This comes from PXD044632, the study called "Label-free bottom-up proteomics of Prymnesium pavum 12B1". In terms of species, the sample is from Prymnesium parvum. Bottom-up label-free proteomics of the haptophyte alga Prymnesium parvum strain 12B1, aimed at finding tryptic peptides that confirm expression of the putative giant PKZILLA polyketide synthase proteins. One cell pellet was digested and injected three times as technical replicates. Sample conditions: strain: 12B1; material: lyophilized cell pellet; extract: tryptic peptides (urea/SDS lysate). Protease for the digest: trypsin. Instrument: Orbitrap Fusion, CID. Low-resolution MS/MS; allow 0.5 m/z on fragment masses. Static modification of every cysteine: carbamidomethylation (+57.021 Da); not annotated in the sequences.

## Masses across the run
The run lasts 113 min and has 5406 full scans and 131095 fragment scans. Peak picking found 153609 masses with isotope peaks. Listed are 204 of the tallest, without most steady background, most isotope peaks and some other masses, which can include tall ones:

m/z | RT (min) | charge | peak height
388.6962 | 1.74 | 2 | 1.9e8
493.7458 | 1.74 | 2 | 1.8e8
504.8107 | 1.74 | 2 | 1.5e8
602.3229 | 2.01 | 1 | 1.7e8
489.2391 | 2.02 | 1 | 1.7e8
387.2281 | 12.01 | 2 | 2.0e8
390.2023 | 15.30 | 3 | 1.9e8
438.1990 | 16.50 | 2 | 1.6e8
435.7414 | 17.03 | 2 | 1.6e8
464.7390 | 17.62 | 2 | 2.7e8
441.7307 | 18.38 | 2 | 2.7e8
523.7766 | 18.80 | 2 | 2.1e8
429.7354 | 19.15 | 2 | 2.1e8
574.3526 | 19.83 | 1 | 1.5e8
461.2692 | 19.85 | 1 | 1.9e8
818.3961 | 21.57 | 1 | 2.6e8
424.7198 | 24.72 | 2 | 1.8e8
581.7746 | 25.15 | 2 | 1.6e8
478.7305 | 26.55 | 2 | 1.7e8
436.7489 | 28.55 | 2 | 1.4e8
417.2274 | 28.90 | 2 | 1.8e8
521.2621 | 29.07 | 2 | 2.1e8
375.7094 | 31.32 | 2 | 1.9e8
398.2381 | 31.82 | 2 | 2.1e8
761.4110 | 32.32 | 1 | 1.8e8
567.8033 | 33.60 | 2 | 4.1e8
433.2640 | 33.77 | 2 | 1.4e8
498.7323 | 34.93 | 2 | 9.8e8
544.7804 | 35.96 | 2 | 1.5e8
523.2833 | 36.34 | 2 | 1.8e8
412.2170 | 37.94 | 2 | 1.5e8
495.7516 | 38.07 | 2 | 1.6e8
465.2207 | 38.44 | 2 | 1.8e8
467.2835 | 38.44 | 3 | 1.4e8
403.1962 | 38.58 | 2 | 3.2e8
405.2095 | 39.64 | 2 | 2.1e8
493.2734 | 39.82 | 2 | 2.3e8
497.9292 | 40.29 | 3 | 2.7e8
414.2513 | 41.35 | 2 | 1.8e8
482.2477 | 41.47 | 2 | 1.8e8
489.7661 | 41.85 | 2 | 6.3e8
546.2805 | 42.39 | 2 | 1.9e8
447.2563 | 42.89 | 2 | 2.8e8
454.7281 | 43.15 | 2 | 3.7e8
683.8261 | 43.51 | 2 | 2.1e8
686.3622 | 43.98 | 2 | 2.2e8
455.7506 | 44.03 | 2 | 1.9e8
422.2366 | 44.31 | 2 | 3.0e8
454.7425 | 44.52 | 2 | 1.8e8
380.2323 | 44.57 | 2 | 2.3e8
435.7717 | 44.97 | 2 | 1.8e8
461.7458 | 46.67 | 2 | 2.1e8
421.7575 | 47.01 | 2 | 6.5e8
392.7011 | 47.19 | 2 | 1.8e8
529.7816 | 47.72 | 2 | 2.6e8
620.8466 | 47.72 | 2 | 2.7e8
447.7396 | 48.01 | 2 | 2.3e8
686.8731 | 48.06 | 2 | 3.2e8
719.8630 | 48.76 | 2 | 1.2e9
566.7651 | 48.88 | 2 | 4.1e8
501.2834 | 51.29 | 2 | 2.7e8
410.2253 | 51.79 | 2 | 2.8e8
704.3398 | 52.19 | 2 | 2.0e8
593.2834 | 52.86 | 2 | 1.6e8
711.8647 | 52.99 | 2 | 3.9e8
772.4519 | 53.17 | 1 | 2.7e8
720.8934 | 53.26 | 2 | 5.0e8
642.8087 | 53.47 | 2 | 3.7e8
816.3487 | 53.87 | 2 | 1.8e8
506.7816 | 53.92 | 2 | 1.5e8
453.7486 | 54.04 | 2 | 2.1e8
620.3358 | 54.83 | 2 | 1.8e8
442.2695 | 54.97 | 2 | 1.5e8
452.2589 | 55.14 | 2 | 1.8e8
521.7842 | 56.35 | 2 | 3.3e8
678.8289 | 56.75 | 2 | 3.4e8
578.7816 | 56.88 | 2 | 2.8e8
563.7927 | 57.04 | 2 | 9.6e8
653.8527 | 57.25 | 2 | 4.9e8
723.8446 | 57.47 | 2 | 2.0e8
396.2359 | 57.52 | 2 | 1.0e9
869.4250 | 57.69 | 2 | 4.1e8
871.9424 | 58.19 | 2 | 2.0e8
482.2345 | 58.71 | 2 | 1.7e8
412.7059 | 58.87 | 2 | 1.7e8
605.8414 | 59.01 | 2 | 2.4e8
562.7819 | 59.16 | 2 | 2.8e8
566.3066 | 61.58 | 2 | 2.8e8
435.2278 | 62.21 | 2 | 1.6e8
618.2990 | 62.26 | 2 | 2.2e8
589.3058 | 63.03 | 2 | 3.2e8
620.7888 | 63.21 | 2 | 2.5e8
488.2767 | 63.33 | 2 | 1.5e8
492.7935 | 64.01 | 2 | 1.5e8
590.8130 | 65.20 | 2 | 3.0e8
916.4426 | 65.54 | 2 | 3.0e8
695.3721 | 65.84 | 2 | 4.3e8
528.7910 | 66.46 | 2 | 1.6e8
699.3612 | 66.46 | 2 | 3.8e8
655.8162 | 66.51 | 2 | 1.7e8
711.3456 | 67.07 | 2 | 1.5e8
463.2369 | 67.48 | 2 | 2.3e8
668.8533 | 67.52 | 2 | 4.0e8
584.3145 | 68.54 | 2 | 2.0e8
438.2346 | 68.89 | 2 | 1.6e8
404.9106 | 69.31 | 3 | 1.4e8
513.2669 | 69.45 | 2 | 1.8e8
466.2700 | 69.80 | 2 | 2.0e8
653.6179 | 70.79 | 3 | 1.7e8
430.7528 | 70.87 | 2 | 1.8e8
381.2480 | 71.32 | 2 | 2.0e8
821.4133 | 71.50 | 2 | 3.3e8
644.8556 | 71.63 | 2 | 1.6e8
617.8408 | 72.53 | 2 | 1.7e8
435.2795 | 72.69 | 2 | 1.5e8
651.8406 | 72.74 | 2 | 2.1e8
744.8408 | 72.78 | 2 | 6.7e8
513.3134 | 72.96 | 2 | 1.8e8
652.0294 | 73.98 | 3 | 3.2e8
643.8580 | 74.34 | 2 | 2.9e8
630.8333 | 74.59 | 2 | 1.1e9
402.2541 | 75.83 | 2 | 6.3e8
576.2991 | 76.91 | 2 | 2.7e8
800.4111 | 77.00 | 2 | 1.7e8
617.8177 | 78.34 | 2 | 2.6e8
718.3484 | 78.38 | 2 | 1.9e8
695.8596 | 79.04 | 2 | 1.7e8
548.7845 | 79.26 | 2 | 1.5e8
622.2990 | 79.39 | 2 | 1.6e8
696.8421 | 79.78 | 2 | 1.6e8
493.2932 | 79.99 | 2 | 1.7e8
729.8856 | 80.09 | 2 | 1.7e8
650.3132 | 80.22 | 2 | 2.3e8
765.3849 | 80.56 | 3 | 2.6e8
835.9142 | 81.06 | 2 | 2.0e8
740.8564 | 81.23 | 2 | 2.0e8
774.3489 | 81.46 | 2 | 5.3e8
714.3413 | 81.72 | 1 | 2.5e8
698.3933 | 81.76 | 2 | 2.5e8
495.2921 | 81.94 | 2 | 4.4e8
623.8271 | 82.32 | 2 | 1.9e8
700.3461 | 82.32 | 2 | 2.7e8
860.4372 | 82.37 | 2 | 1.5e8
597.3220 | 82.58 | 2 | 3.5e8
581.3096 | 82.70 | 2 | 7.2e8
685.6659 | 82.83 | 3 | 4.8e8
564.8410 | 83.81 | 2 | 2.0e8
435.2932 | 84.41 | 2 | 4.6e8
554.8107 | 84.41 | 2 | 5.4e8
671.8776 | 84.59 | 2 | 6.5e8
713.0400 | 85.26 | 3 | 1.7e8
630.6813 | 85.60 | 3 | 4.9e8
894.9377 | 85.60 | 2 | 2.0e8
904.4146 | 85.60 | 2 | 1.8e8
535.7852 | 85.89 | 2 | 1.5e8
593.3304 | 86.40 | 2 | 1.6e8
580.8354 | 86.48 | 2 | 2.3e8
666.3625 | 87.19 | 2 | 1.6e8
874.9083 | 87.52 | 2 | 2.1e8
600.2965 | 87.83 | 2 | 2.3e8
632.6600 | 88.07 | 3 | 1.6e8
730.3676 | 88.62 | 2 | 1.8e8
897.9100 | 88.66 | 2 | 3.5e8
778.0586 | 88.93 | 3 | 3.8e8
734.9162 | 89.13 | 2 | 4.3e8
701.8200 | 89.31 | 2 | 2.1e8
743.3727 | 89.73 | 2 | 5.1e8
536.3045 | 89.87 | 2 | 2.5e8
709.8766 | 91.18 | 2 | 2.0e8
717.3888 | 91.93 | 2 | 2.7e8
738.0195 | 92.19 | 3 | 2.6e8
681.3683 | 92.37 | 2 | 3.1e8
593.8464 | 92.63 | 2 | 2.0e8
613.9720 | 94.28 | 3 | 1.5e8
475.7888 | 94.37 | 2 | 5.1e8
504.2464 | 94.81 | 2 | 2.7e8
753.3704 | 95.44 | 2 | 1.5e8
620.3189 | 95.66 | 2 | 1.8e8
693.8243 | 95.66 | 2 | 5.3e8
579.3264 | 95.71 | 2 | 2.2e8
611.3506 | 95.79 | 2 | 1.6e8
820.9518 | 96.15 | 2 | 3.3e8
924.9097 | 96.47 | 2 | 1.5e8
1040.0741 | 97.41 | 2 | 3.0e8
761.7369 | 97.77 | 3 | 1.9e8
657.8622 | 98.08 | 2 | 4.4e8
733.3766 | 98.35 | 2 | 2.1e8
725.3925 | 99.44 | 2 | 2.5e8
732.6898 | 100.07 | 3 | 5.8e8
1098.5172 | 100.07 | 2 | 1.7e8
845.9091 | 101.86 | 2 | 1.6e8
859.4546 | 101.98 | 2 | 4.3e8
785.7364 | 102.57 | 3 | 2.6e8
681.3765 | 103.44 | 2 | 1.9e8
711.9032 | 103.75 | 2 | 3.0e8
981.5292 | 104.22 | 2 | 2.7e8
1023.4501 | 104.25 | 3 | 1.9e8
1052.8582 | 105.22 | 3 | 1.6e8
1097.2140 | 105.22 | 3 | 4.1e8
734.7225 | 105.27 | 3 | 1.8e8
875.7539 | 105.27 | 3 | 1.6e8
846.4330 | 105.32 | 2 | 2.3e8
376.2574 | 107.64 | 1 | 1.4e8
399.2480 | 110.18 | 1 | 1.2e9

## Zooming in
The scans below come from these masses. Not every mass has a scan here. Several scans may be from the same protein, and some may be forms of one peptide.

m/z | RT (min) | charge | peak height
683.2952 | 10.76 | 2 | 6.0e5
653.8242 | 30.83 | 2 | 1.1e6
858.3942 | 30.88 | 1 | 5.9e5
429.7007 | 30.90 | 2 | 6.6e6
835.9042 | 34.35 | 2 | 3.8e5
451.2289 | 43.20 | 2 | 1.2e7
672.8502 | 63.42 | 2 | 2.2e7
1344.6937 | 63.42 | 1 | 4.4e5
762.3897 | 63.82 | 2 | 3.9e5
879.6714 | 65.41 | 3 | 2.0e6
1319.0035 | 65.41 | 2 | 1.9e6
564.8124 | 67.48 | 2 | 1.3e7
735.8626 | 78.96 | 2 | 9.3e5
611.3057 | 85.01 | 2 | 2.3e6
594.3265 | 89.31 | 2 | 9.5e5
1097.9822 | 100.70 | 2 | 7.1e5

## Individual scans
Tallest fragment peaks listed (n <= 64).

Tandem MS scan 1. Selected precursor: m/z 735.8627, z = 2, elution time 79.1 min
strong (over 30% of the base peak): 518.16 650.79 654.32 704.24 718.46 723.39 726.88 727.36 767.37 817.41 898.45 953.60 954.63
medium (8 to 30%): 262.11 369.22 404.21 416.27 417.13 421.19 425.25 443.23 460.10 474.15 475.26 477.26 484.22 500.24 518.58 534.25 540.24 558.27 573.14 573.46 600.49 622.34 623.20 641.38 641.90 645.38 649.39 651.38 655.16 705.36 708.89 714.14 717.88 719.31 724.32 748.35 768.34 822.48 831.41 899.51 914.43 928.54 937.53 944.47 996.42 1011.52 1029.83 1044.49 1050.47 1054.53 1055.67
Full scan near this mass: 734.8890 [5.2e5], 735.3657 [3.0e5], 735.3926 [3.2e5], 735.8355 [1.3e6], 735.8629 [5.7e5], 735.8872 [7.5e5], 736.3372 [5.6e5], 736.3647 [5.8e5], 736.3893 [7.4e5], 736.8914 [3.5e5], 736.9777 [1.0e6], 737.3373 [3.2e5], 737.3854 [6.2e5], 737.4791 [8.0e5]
Best candidate: YEQLDVTFAQTR
Assignment confidence: 99%
Next best: none
Protein: Alpha-soluble NSF attachment protein (AB1Y20_016969, A0AB34ICI1)
Annotated peaks:
475.26  y4
622.34  y5
723.39  y6
822.48  y7
937.53  y8
654.32  y11^2+
421.19  b3
534.25  b4
649.39  b5
748.35  b6
996.42  b8
831.41  b7-H2O
404.21  y3 or b3-NH3
1050.47  y9 or b9-NH3
727.36  p-H2O^2+
724.32  y6 isotope

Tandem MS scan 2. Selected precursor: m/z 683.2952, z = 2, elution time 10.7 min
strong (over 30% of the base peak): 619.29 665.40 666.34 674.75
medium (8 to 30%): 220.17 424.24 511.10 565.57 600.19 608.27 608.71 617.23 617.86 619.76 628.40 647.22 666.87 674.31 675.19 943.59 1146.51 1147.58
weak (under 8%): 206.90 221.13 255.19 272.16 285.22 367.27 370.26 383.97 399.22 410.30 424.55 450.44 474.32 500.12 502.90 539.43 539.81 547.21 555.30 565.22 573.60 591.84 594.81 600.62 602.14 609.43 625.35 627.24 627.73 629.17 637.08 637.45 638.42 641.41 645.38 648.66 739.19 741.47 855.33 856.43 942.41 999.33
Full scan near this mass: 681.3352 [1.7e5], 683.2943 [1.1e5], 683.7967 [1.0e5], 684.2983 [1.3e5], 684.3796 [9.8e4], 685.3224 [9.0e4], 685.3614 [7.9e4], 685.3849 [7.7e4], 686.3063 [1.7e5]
Best candidate: RQNNNNNSGFSGG
Assignment confidence: 99%
Next best: none
Protein: Phospholipid scramblase (AB1Y20_020854, A0AB34JYF3)
Annotated peaks:
220.17  y3
367.27  y4
424.24  y5
511.10  y6
625.35  y7
739.19  y8
285.22  b2
399.22  b3
627.24  b5
741.47  b6
855.33  b7
942.41  b8
999.33  b9
1146.51  b10
617.23  b11^2+
608.27  y7-NH3 or b11-H2O^2+
674.75  p-H2O^2+
1147.58  b10 isotope

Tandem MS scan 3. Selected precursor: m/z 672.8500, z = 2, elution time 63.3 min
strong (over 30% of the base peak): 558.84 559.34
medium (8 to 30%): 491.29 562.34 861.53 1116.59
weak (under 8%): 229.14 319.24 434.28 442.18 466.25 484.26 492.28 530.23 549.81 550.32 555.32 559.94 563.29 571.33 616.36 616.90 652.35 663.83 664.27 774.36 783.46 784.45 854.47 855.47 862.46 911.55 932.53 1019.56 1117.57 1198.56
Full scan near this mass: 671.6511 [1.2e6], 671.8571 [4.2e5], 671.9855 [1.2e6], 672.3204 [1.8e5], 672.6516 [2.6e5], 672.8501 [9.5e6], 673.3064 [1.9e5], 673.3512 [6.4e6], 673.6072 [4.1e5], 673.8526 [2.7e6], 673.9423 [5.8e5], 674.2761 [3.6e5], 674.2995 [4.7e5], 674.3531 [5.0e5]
Best candidate: IDPSASVLAGDATK
Assignment confidence: 99%
Next best: none
Protein: Uncharacterized protein (AB1Y20_015623, A0AB34K125)
Annotated peaks:
319.24  y3
434.28  y4
491.29  y5
562.34  y6
774.36  y8
861.53  y9
932.53  y10
1019.56  y11
1116.59  y12
558.84  y12^2+
616.36  y13^2+
229.14  b2
484.26  b5
571.33  b6
783.46  b8
854.47  b9
911.55  b10
1198.56  b13
549.81  y12-H2O^2+
466.25  b5-H2O
652.35  b7-H2O
663.83  p-H2O^2+
492.28  y5 isotope
563.29  y6 isotope
784.45  b8 isotope
855.47  b9 isotope
862.46  y9 isotope
1117.57  y12 isotope

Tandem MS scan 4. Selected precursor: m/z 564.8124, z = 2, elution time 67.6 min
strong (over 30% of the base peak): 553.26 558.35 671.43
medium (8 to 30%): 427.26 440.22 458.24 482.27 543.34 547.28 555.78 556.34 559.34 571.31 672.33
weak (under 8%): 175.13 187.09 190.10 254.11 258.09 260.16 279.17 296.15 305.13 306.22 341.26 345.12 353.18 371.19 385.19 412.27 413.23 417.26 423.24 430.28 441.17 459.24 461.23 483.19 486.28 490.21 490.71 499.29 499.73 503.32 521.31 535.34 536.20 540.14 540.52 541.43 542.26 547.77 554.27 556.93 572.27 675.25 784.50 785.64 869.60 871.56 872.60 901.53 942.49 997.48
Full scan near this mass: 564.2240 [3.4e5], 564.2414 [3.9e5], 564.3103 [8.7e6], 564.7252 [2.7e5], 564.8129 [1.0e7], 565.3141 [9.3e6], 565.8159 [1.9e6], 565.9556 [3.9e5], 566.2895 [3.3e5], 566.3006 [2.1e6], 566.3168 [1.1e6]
Best candidate: GEASILPSNKL
Assignment confidence: 99%
Next best: none
Protein: Uncharacterized protein (AB1Y20_015623, A0AB34K125)
Annotated peaks:
260.16  y2
461.23  y4
558.35  y5
671.43  y6
784.50  y7
871.56  y8
942.49  y9
187.09  b2
258.09  b3
345.12  b4
458.24  b5
571.31  b6
869.60  b9
997.48  b10
427.26  y8-H2O^2+
440.22  b5-H2O
553.26  b6-H2O
430.28  a5
543.34  a6
555.78  p-H2O^2+
441.17  b5-H2O isotope
459.24  b5 isotope
554.27  b6-H2O isotope
559.34  y5 isotope
572.27  b6 isotope
672.33  y6 isotope
785.64  y7 isotope
872.60  y8 isotope

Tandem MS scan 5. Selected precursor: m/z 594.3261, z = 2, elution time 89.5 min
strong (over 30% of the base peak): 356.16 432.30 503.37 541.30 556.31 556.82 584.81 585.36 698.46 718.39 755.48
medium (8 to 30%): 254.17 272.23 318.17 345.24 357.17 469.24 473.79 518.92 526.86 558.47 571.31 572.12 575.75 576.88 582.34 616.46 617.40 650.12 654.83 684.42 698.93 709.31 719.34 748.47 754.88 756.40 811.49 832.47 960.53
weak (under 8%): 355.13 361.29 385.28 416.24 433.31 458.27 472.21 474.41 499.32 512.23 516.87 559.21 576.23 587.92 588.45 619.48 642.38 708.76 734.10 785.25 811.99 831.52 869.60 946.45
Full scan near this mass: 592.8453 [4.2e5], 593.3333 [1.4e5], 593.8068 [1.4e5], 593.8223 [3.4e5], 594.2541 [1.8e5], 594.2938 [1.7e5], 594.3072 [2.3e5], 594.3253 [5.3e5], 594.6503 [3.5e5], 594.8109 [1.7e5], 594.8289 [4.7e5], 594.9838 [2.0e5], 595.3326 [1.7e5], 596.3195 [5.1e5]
Best candidate: no reliable match

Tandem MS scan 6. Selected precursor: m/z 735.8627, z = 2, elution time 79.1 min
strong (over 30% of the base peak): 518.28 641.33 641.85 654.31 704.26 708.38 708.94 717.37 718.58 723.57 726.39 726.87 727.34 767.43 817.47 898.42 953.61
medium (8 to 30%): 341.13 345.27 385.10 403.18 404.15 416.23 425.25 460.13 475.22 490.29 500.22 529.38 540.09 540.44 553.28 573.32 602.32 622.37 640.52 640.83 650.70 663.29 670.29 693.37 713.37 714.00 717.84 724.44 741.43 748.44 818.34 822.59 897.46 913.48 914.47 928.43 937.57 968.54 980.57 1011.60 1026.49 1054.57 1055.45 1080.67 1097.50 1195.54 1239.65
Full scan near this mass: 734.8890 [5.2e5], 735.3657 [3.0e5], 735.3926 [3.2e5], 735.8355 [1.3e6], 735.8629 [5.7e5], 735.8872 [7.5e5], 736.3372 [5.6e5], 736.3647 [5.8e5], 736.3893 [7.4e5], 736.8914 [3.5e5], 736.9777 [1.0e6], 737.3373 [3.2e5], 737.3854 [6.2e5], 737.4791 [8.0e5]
Same precursor as scan 1 and at about the same time. Shared peaks include that scan's b6, y4, y5, y6, y7, y8 and y11^2+.
Best candidate: YEQLDVTFAQTR
Assignment confidence: 99%
Next best: none
Protein: Alpha-soluble NSF attachment protein (AB1Y20_016969, A0AB34ICI1)
Annotated peaks:
475.22  y4
622.37  y5
723.57  y6
822.59  y7
937.57  y8
654.31  y11^2+
748.44  b6
1195.54  b10
403.18  b3-H2O
404.15  y3 or b3-NH3
726.87  p-H2O^2+
724.44  y6 isotope

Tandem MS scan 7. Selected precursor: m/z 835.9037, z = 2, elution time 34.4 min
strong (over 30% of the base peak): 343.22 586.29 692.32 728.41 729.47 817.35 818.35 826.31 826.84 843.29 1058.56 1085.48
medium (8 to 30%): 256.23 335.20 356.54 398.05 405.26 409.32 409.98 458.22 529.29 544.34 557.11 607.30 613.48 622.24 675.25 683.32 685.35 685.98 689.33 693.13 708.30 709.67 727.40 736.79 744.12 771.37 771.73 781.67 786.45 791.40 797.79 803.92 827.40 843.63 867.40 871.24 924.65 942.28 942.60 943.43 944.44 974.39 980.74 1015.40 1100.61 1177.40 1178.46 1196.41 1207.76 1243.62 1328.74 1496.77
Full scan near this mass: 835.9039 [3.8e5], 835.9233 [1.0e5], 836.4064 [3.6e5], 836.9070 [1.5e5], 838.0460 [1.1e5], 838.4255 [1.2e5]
Best candidate: VVGGDGQNTGTVGADPAR
Assignment confidence: 99%
Next best: none
Protein: GPS domain-containing protein (AB1Y20_023340, A0AB34JG27)
Annotated peaks:
343.22  y3
458.22  y4
529.29  y5
586.29  y6
685.35  y7
786.45  y8
843.29  y9
944.44  y10
1058.56  y11
1243.62  y13
622.24  y13^2+
708.30  y15^2+
736.79  y16^2+
256.23  b3
727.40  b8
1085.48  b12
1328.74  b15
1496.77  b17
867.40  b10-H2O
613.48  y13-H2O^2+ or b7
826.84  p-H2O^2+

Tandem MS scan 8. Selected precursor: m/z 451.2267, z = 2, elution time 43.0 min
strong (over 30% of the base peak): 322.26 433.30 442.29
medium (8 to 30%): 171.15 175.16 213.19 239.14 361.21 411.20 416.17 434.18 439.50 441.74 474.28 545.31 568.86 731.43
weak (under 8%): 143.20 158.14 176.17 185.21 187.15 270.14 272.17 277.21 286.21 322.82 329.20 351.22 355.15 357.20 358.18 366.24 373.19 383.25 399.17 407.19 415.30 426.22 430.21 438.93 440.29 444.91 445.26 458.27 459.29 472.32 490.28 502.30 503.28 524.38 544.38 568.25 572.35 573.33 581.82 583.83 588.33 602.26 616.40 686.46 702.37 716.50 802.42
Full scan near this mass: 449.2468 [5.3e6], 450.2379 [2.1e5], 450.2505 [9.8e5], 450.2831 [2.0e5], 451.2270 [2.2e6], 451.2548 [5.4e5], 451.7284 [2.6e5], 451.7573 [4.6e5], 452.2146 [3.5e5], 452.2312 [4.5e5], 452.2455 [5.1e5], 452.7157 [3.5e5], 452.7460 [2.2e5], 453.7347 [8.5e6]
Best candidate: VADASWPR
Assignment confidence: 99%
Next best: none
Protein: Sodium/calcium exchanger membrane region domain-containing protein (AB1Y20_002929, A0AB34JCS2)
Annotated peaks:
175.16  y1
272.17  y2
458.27  y3
545.31  y4
616.40  y5
731.43  y6
802.42  y7
171.15  b2
286.21  b3
357.20  b4
158.14  y1-NH3
426.22  b5-H2O
143.20  a2
329.20  a4
442.29  p-H2O^2+

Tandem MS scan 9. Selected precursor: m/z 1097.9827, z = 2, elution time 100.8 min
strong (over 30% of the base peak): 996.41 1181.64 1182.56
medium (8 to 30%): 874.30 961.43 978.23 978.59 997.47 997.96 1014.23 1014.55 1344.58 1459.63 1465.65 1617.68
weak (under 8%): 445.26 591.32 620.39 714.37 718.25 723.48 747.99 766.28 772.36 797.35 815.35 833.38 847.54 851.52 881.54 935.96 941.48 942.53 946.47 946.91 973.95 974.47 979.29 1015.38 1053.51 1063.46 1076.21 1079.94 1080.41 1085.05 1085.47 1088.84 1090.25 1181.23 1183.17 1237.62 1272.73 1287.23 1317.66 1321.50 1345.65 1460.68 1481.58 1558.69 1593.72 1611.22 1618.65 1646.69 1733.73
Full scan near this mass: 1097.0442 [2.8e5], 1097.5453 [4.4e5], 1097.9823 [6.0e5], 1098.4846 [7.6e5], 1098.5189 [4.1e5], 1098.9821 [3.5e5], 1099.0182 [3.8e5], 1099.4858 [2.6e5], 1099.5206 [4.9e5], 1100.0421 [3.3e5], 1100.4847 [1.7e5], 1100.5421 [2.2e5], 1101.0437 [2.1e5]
Best candidate: TFTIDGTDYPPLCM[+15.9949]GFESK
Assignment confidence: 90%
Next best: none
Protein: Uncharacterized protein (AB1Y20_015623, A0AB34K125)
Annotated peaks:
714.37  y6
874.30  y7
1181.64  y10
591.32  y10^2+
1344.58  y11
1459.63  y12
1617.68  y14
973.95  y17^2+
851.52  b8
1014.55  b9
1321.50  b12
1481.58  b13
445.26  b4-H2O
718.25  b7-H2O
833.38  b8-H2O
996.41  b9-H2O
997.47  b9-H2O isotope
1015.38  b9 isotope
1182.56  y10 isotope
1345.65  y11 isotope
1460.68  y12 isotope
1618.65  y14 isotope

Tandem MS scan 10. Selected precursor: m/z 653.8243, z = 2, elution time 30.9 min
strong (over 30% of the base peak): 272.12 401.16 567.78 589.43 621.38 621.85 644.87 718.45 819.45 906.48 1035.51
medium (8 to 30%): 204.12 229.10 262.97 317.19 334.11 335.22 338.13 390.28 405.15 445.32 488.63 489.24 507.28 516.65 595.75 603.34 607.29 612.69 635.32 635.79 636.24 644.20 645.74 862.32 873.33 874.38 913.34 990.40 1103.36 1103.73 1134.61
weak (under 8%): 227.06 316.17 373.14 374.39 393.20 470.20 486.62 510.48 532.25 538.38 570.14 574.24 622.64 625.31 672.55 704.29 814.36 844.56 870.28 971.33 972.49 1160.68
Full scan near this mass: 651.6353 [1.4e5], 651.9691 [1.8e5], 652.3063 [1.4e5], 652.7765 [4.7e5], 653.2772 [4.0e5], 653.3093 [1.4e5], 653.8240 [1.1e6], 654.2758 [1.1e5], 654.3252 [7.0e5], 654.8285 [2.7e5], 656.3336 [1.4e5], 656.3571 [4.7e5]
Best candidate: TAVESTDSAQLGK
Assignment confidence: 99%
Next best: none
Protein: Dynamin-type G domain-containing protein (AB1Y20_022046, A0AB34JHU4)
Annotated peaks:
204.12  y2
317.19  y3
445.32  y4
603.34  y6
718.45  y7
819.45  y8
906.48  y9
1035.51  y10
1134.61  y11
567.78  y11^2+
272.12  b3
401.16  b4
589.43  b6
704.29  b7
862.32  b9
990.40  b10
1103.36  b11
1160.68  b12
470.20  b5-H2O
844.56  b9-H2O
373.14  a4
644.87  p-H2O^2+

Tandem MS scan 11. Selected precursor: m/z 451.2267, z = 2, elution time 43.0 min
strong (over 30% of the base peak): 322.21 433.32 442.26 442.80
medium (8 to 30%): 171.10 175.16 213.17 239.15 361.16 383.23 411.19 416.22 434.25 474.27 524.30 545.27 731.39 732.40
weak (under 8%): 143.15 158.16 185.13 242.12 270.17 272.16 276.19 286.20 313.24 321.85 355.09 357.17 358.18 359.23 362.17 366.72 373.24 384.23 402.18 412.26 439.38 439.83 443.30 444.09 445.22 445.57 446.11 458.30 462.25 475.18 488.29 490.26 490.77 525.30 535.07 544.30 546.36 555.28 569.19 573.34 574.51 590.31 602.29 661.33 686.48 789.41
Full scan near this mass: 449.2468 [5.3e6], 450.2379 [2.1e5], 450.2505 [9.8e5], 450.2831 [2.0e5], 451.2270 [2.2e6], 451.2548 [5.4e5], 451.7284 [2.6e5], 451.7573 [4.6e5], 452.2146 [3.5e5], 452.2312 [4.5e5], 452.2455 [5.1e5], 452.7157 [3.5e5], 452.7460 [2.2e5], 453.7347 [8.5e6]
The same precursor as scan 8 and at about the same time. The peaks in common include scan 8's b2, b3, b4, y1, y2, y3, y4 and y6.
Best candidate: VADASWPR
Assignment confidence: 99%
Next best: none
Protein: Sodium/calcium exchanger membrane region domain-containing protein (AB1Y20_002929, A0AB34JCS2)
Annotated peaks:
175.16  y1
272.16  y2
458.30  y3
545.27  y4
731.39  y6
171.10  b2
286.20  b3
357.17  b4
143.15  a2
416.22  a5
602.29  a6
442.26  p-H2O^2+
546.36  y4 isotope

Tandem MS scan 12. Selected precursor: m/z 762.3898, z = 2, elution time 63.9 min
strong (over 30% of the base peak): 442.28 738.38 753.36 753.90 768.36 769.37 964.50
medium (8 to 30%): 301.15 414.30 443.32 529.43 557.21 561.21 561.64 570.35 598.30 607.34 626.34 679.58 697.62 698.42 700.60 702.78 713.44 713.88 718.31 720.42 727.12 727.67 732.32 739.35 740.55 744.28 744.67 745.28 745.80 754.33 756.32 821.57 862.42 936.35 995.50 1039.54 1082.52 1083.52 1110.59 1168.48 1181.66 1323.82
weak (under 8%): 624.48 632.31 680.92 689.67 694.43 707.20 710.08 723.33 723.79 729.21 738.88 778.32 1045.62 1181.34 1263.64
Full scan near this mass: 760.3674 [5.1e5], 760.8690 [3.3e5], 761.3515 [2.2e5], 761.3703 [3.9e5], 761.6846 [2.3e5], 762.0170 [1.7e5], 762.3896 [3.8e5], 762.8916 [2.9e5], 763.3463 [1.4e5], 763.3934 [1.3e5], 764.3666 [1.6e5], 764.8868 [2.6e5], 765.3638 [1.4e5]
Best candidate: SVGVADGGLPNDPAVR
Assignment confidence: 90%
Next best: none
Protein: Conserved oligomeric Golgi complex subunit 8 (AB1Y20_021814, A0AB34JMI2)
Annotated peaks:
442.28  y4
557.21  y5
768.36  y7
995.50  y10
1110.59  y11
1181.66  y12
414.30  b5
756.32  b9
1082.52  b12
1263.64  y13-NH3
710.08  y15-H2O^2+
738.38  b9-H2O
753.36  p-H2O^2+
443.32  y4 isotope
769.37  y7 isotope

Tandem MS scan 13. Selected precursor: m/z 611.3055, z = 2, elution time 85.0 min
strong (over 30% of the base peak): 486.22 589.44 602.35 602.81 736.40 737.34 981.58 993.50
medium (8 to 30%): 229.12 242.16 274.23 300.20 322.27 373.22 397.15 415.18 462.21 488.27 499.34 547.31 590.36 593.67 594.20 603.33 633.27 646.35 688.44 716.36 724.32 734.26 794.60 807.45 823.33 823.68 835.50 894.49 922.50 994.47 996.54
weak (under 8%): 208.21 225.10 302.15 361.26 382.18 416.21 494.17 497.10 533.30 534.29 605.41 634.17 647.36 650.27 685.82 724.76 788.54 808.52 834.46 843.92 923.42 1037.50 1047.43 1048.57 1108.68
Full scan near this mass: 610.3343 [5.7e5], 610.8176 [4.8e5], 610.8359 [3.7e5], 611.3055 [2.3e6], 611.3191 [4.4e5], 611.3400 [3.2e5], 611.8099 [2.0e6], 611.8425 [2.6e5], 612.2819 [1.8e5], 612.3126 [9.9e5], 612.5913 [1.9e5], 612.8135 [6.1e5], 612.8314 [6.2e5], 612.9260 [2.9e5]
Best candidate: LDADAFTDVVR
Assignment confidence: 99%
Next best: none
Protein: Alpha-soluble NSF attachment protein (AB1Y20_016969, A0AB34ICI1)
Annotated peaks:
274.23  y2
373.22  y3
488.27  y4
589.44  y5
736.40  y6
807.45  y7
922.50  y8
462.21  y8^2+
993.50  y9
229.12  b2
300.20  b3
415.18  b4
486.22  b5
633.27  b6
734.26  b7
1047.43  b10
397.15  b4-H2O
716.36  b7-H2O
602.35  p-H2O^2+
416.21  b4 isotope
590.36  y5 isotope
634.17  b6 isotope
737.34  y6 isotope
808.52  y7 isotope
923.42  y8 isotope
994.47  y9 isotope

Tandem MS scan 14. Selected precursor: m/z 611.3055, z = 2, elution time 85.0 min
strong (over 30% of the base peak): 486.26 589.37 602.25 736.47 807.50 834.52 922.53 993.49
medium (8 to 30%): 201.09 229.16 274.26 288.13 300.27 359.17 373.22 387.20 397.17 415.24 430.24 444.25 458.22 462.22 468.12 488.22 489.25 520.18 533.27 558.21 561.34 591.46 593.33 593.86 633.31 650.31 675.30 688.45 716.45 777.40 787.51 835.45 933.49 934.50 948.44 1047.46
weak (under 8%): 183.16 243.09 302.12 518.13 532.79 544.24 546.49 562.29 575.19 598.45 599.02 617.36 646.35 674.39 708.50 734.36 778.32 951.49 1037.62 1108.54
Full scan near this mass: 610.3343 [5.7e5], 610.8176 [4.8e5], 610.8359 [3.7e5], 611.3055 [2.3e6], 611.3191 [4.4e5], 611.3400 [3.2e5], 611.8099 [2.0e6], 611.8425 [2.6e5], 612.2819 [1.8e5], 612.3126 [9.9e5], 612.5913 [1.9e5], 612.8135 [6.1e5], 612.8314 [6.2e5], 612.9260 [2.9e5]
Same precursor as scan 13 and at about the same time. The peaks in common include scan 13's y2, y3, y4, y5, y6, y7, y8 and y9.
Best candidate: LDADAFTDVVR
Assignment confidence: 99%
Next best: none
Protein: Alpha-soluble NSF attachment protein (AB1Y20_016969, A0AB34ICI1)
Annotated peaks:
274.26  y2
373.22  y3
488.22  y4
589.37  y5
736.47  y6
807.50  y7
922.53  y8
993.49  y9
1108.54  y10
229.16  b2
300.27  b3
415.24  b4
486.26  b5
633.31  b6
734.36  b7
948.44  b9
1047.46  b10
397.17  b4-H2O
716.45  b7-H2O
201.09  a2
387.20  a4
458.22  a5
602.25  p-H2O^2+
489.25  y4 isotope

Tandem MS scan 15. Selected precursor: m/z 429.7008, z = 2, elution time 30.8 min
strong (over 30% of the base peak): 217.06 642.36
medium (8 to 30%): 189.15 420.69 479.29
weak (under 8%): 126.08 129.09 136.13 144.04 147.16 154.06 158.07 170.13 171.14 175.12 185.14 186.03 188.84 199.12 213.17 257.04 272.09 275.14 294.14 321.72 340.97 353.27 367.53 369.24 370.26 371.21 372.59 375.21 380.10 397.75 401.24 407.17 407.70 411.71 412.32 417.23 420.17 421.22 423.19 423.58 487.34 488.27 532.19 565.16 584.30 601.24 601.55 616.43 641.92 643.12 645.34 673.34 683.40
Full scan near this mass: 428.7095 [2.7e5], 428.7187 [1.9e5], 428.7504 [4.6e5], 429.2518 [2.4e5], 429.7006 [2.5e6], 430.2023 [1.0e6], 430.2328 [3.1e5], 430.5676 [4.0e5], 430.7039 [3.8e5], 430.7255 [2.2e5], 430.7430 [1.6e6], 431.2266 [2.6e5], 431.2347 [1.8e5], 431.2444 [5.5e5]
Best candidate: SEYGQFK
Assignment confidence: 90%
Next best: none
Protein: Uncharacterized protein (AB1Y20_015623, A0AB34K125)
Annotated peaks:
294.14  y2
479.29  y4
642.36  y5
217.06  b2
380.10  b3
189.15  a2
420.69  p-H2O^2+

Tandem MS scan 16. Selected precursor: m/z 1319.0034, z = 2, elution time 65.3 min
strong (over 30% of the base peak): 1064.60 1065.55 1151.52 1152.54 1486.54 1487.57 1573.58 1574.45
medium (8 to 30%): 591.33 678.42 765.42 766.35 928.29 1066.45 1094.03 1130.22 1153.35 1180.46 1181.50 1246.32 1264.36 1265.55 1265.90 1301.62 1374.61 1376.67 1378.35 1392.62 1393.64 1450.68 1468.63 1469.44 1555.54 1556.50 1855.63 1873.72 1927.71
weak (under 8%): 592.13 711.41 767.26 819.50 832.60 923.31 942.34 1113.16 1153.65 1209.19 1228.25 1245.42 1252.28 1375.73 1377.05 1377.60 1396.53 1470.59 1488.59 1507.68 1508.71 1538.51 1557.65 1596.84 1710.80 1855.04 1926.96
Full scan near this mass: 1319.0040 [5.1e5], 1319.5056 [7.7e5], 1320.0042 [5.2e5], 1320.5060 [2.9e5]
Best candidate: FGCSGSDGCSDDQISPSDSSPMSTR
Assignment confidence: 90%
Next best: none
Protein: Uncharacterized protein (AB1Y20_015623, A0AB34K125)
Annotated peaks:
591.33  y5
678.42  y6
765.42  y7
1064.60  y10
1151.52  y11
1392.62  y13
1507.68  y14
711.41  b7
928.29  b9
1245.42  b12
1486.54  b14
1573.58  b15
1374.61  y13-H2O
1468.63  b14-H2O
1469.44  b14-NH3
1555.54  b15-H2O
1855.63  b18-NH3
592.13  y5 isotope
766.35  y7 isotope
1393.64  y13 isotope
1470.59  b14-NH3 isotope
1487.57  b14 isotope
1508.71  y14 isotope

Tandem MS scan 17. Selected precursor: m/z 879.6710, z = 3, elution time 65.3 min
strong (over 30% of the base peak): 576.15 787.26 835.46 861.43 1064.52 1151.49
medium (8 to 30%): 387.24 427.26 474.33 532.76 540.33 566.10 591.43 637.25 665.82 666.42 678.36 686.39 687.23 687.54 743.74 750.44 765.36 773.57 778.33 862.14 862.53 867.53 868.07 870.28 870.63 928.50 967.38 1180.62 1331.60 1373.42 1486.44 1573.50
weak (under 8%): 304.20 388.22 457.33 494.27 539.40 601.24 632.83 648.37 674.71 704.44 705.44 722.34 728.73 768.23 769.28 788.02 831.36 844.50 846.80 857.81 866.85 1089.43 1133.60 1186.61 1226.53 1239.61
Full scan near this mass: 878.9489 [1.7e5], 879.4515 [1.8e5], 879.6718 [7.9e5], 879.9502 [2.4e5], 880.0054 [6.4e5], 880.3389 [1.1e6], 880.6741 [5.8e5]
The same neutral mass as scan 16, at another charge and at about the same time. Shared peaks include that scan's b14, b15, y5, y6, y7, y10 and y11.
Best candidate: FGCSGSDGCSDDQISPSDSSPMSTR
Assignment confidence: 90%
Next best: none
Protein: Uncharacterized protein (AB1Y20_015623, A0AB34K125)
Annotated peaks:
494.27  y4
591.43  y5
678.36  y6
765.36  y7
967.38  y9
1064.52  y10
532.76  y10^2+
1151.49  y11
576.15  y11^2+
632.83  y12^2+
768.23  b8
1373.42  b13
687.23  b13^2+
1486.44  b14
743.74  b14^2+
1573.50  b15
787.26  b15^2+
835.46  b16^2+
1133.60  y11-H2O
778.33  b15-H2O^2+
870.28  b17-H2O^2+

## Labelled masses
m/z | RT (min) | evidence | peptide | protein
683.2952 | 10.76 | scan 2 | RQNNNNNSGFSGG | Phospholipid scramblase (A0AB34JYF3)
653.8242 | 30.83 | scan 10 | TAVESTDSAQLGK | Dynamin-type G domain-containing protein (A0AB34JHU4)
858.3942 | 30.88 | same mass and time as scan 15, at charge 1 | SEYGQFK | Uncharacterized protein (A0AB34K125)
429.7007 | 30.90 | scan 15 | SEYGQFK | Uncharacterized protein (A0AB34K125)
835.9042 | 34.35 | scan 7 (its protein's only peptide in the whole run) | VVGGDGQNTGTVGADPAR | GPS domain-containing protein (A0AB34JG27) (rests on one peptide)
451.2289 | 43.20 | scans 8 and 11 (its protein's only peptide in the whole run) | VADASWPR | Sodium/calcium exchanger membrane region domain-containing protein (A0AB34JCS2) (rests on one peptide)
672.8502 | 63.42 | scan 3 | IDPSASVLAGDATK | Uncharacterized protein (A0AB34K125)
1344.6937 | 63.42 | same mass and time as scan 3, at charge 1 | IDPSASVLAGDATK | Uncharacterized protein (A0AB34K125)
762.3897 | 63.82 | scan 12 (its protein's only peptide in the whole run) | SVGVADGGLPNDPAVR | Conserved oligomeric Golgi complex subunit 8 (A0AB34JMI2) (rests on one peptide)
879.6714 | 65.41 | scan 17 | FGCSGSDGCSDDQISPSDSSPMSTR | Uncharacterized protein (A0AB34K125)
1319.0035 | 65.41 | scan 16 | FGCSGSDGCSDDQISPSDSSPMSTR | Uncharacterized protein (A0AB34K125)
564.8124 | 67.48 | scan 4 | GEASILPSNKL | Uncharacterized protein (A0AB34K125)
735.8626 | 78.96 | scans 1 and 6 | YEQLDVTFAQTR | Alpha-soluble NSF attachment protein (A0AB34ICI1)
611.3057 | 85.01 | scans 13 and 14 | LDADAFTDVVR | Alpha-soluble NSF attachment protein (A0AB34ICI1)
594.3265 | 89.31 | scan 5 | unassigned | -
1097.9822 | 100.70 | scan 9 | TFTIDGTDYPPLCM[+15.9949]GFESK | Uncharacterized protein (A0AB34K125)

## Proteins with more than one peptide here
- Scans 1, 6, 13 and 14: 2 peptides of Alpha-soluble NSF attachment protein (AB1Y20_016969, A0AB34ICI1). These scans cover residues 220-231 and 246-256 of its 287 residues.
- Scans 3, 4, 9, 15, 16 and 17: 5 peptides of Uncharacterized protein (AB1Y20_015623, A0AB34K125). These scans cover residues 117-130, 155-179, 189-207, 214-220 and 392-402 of its 402 residues.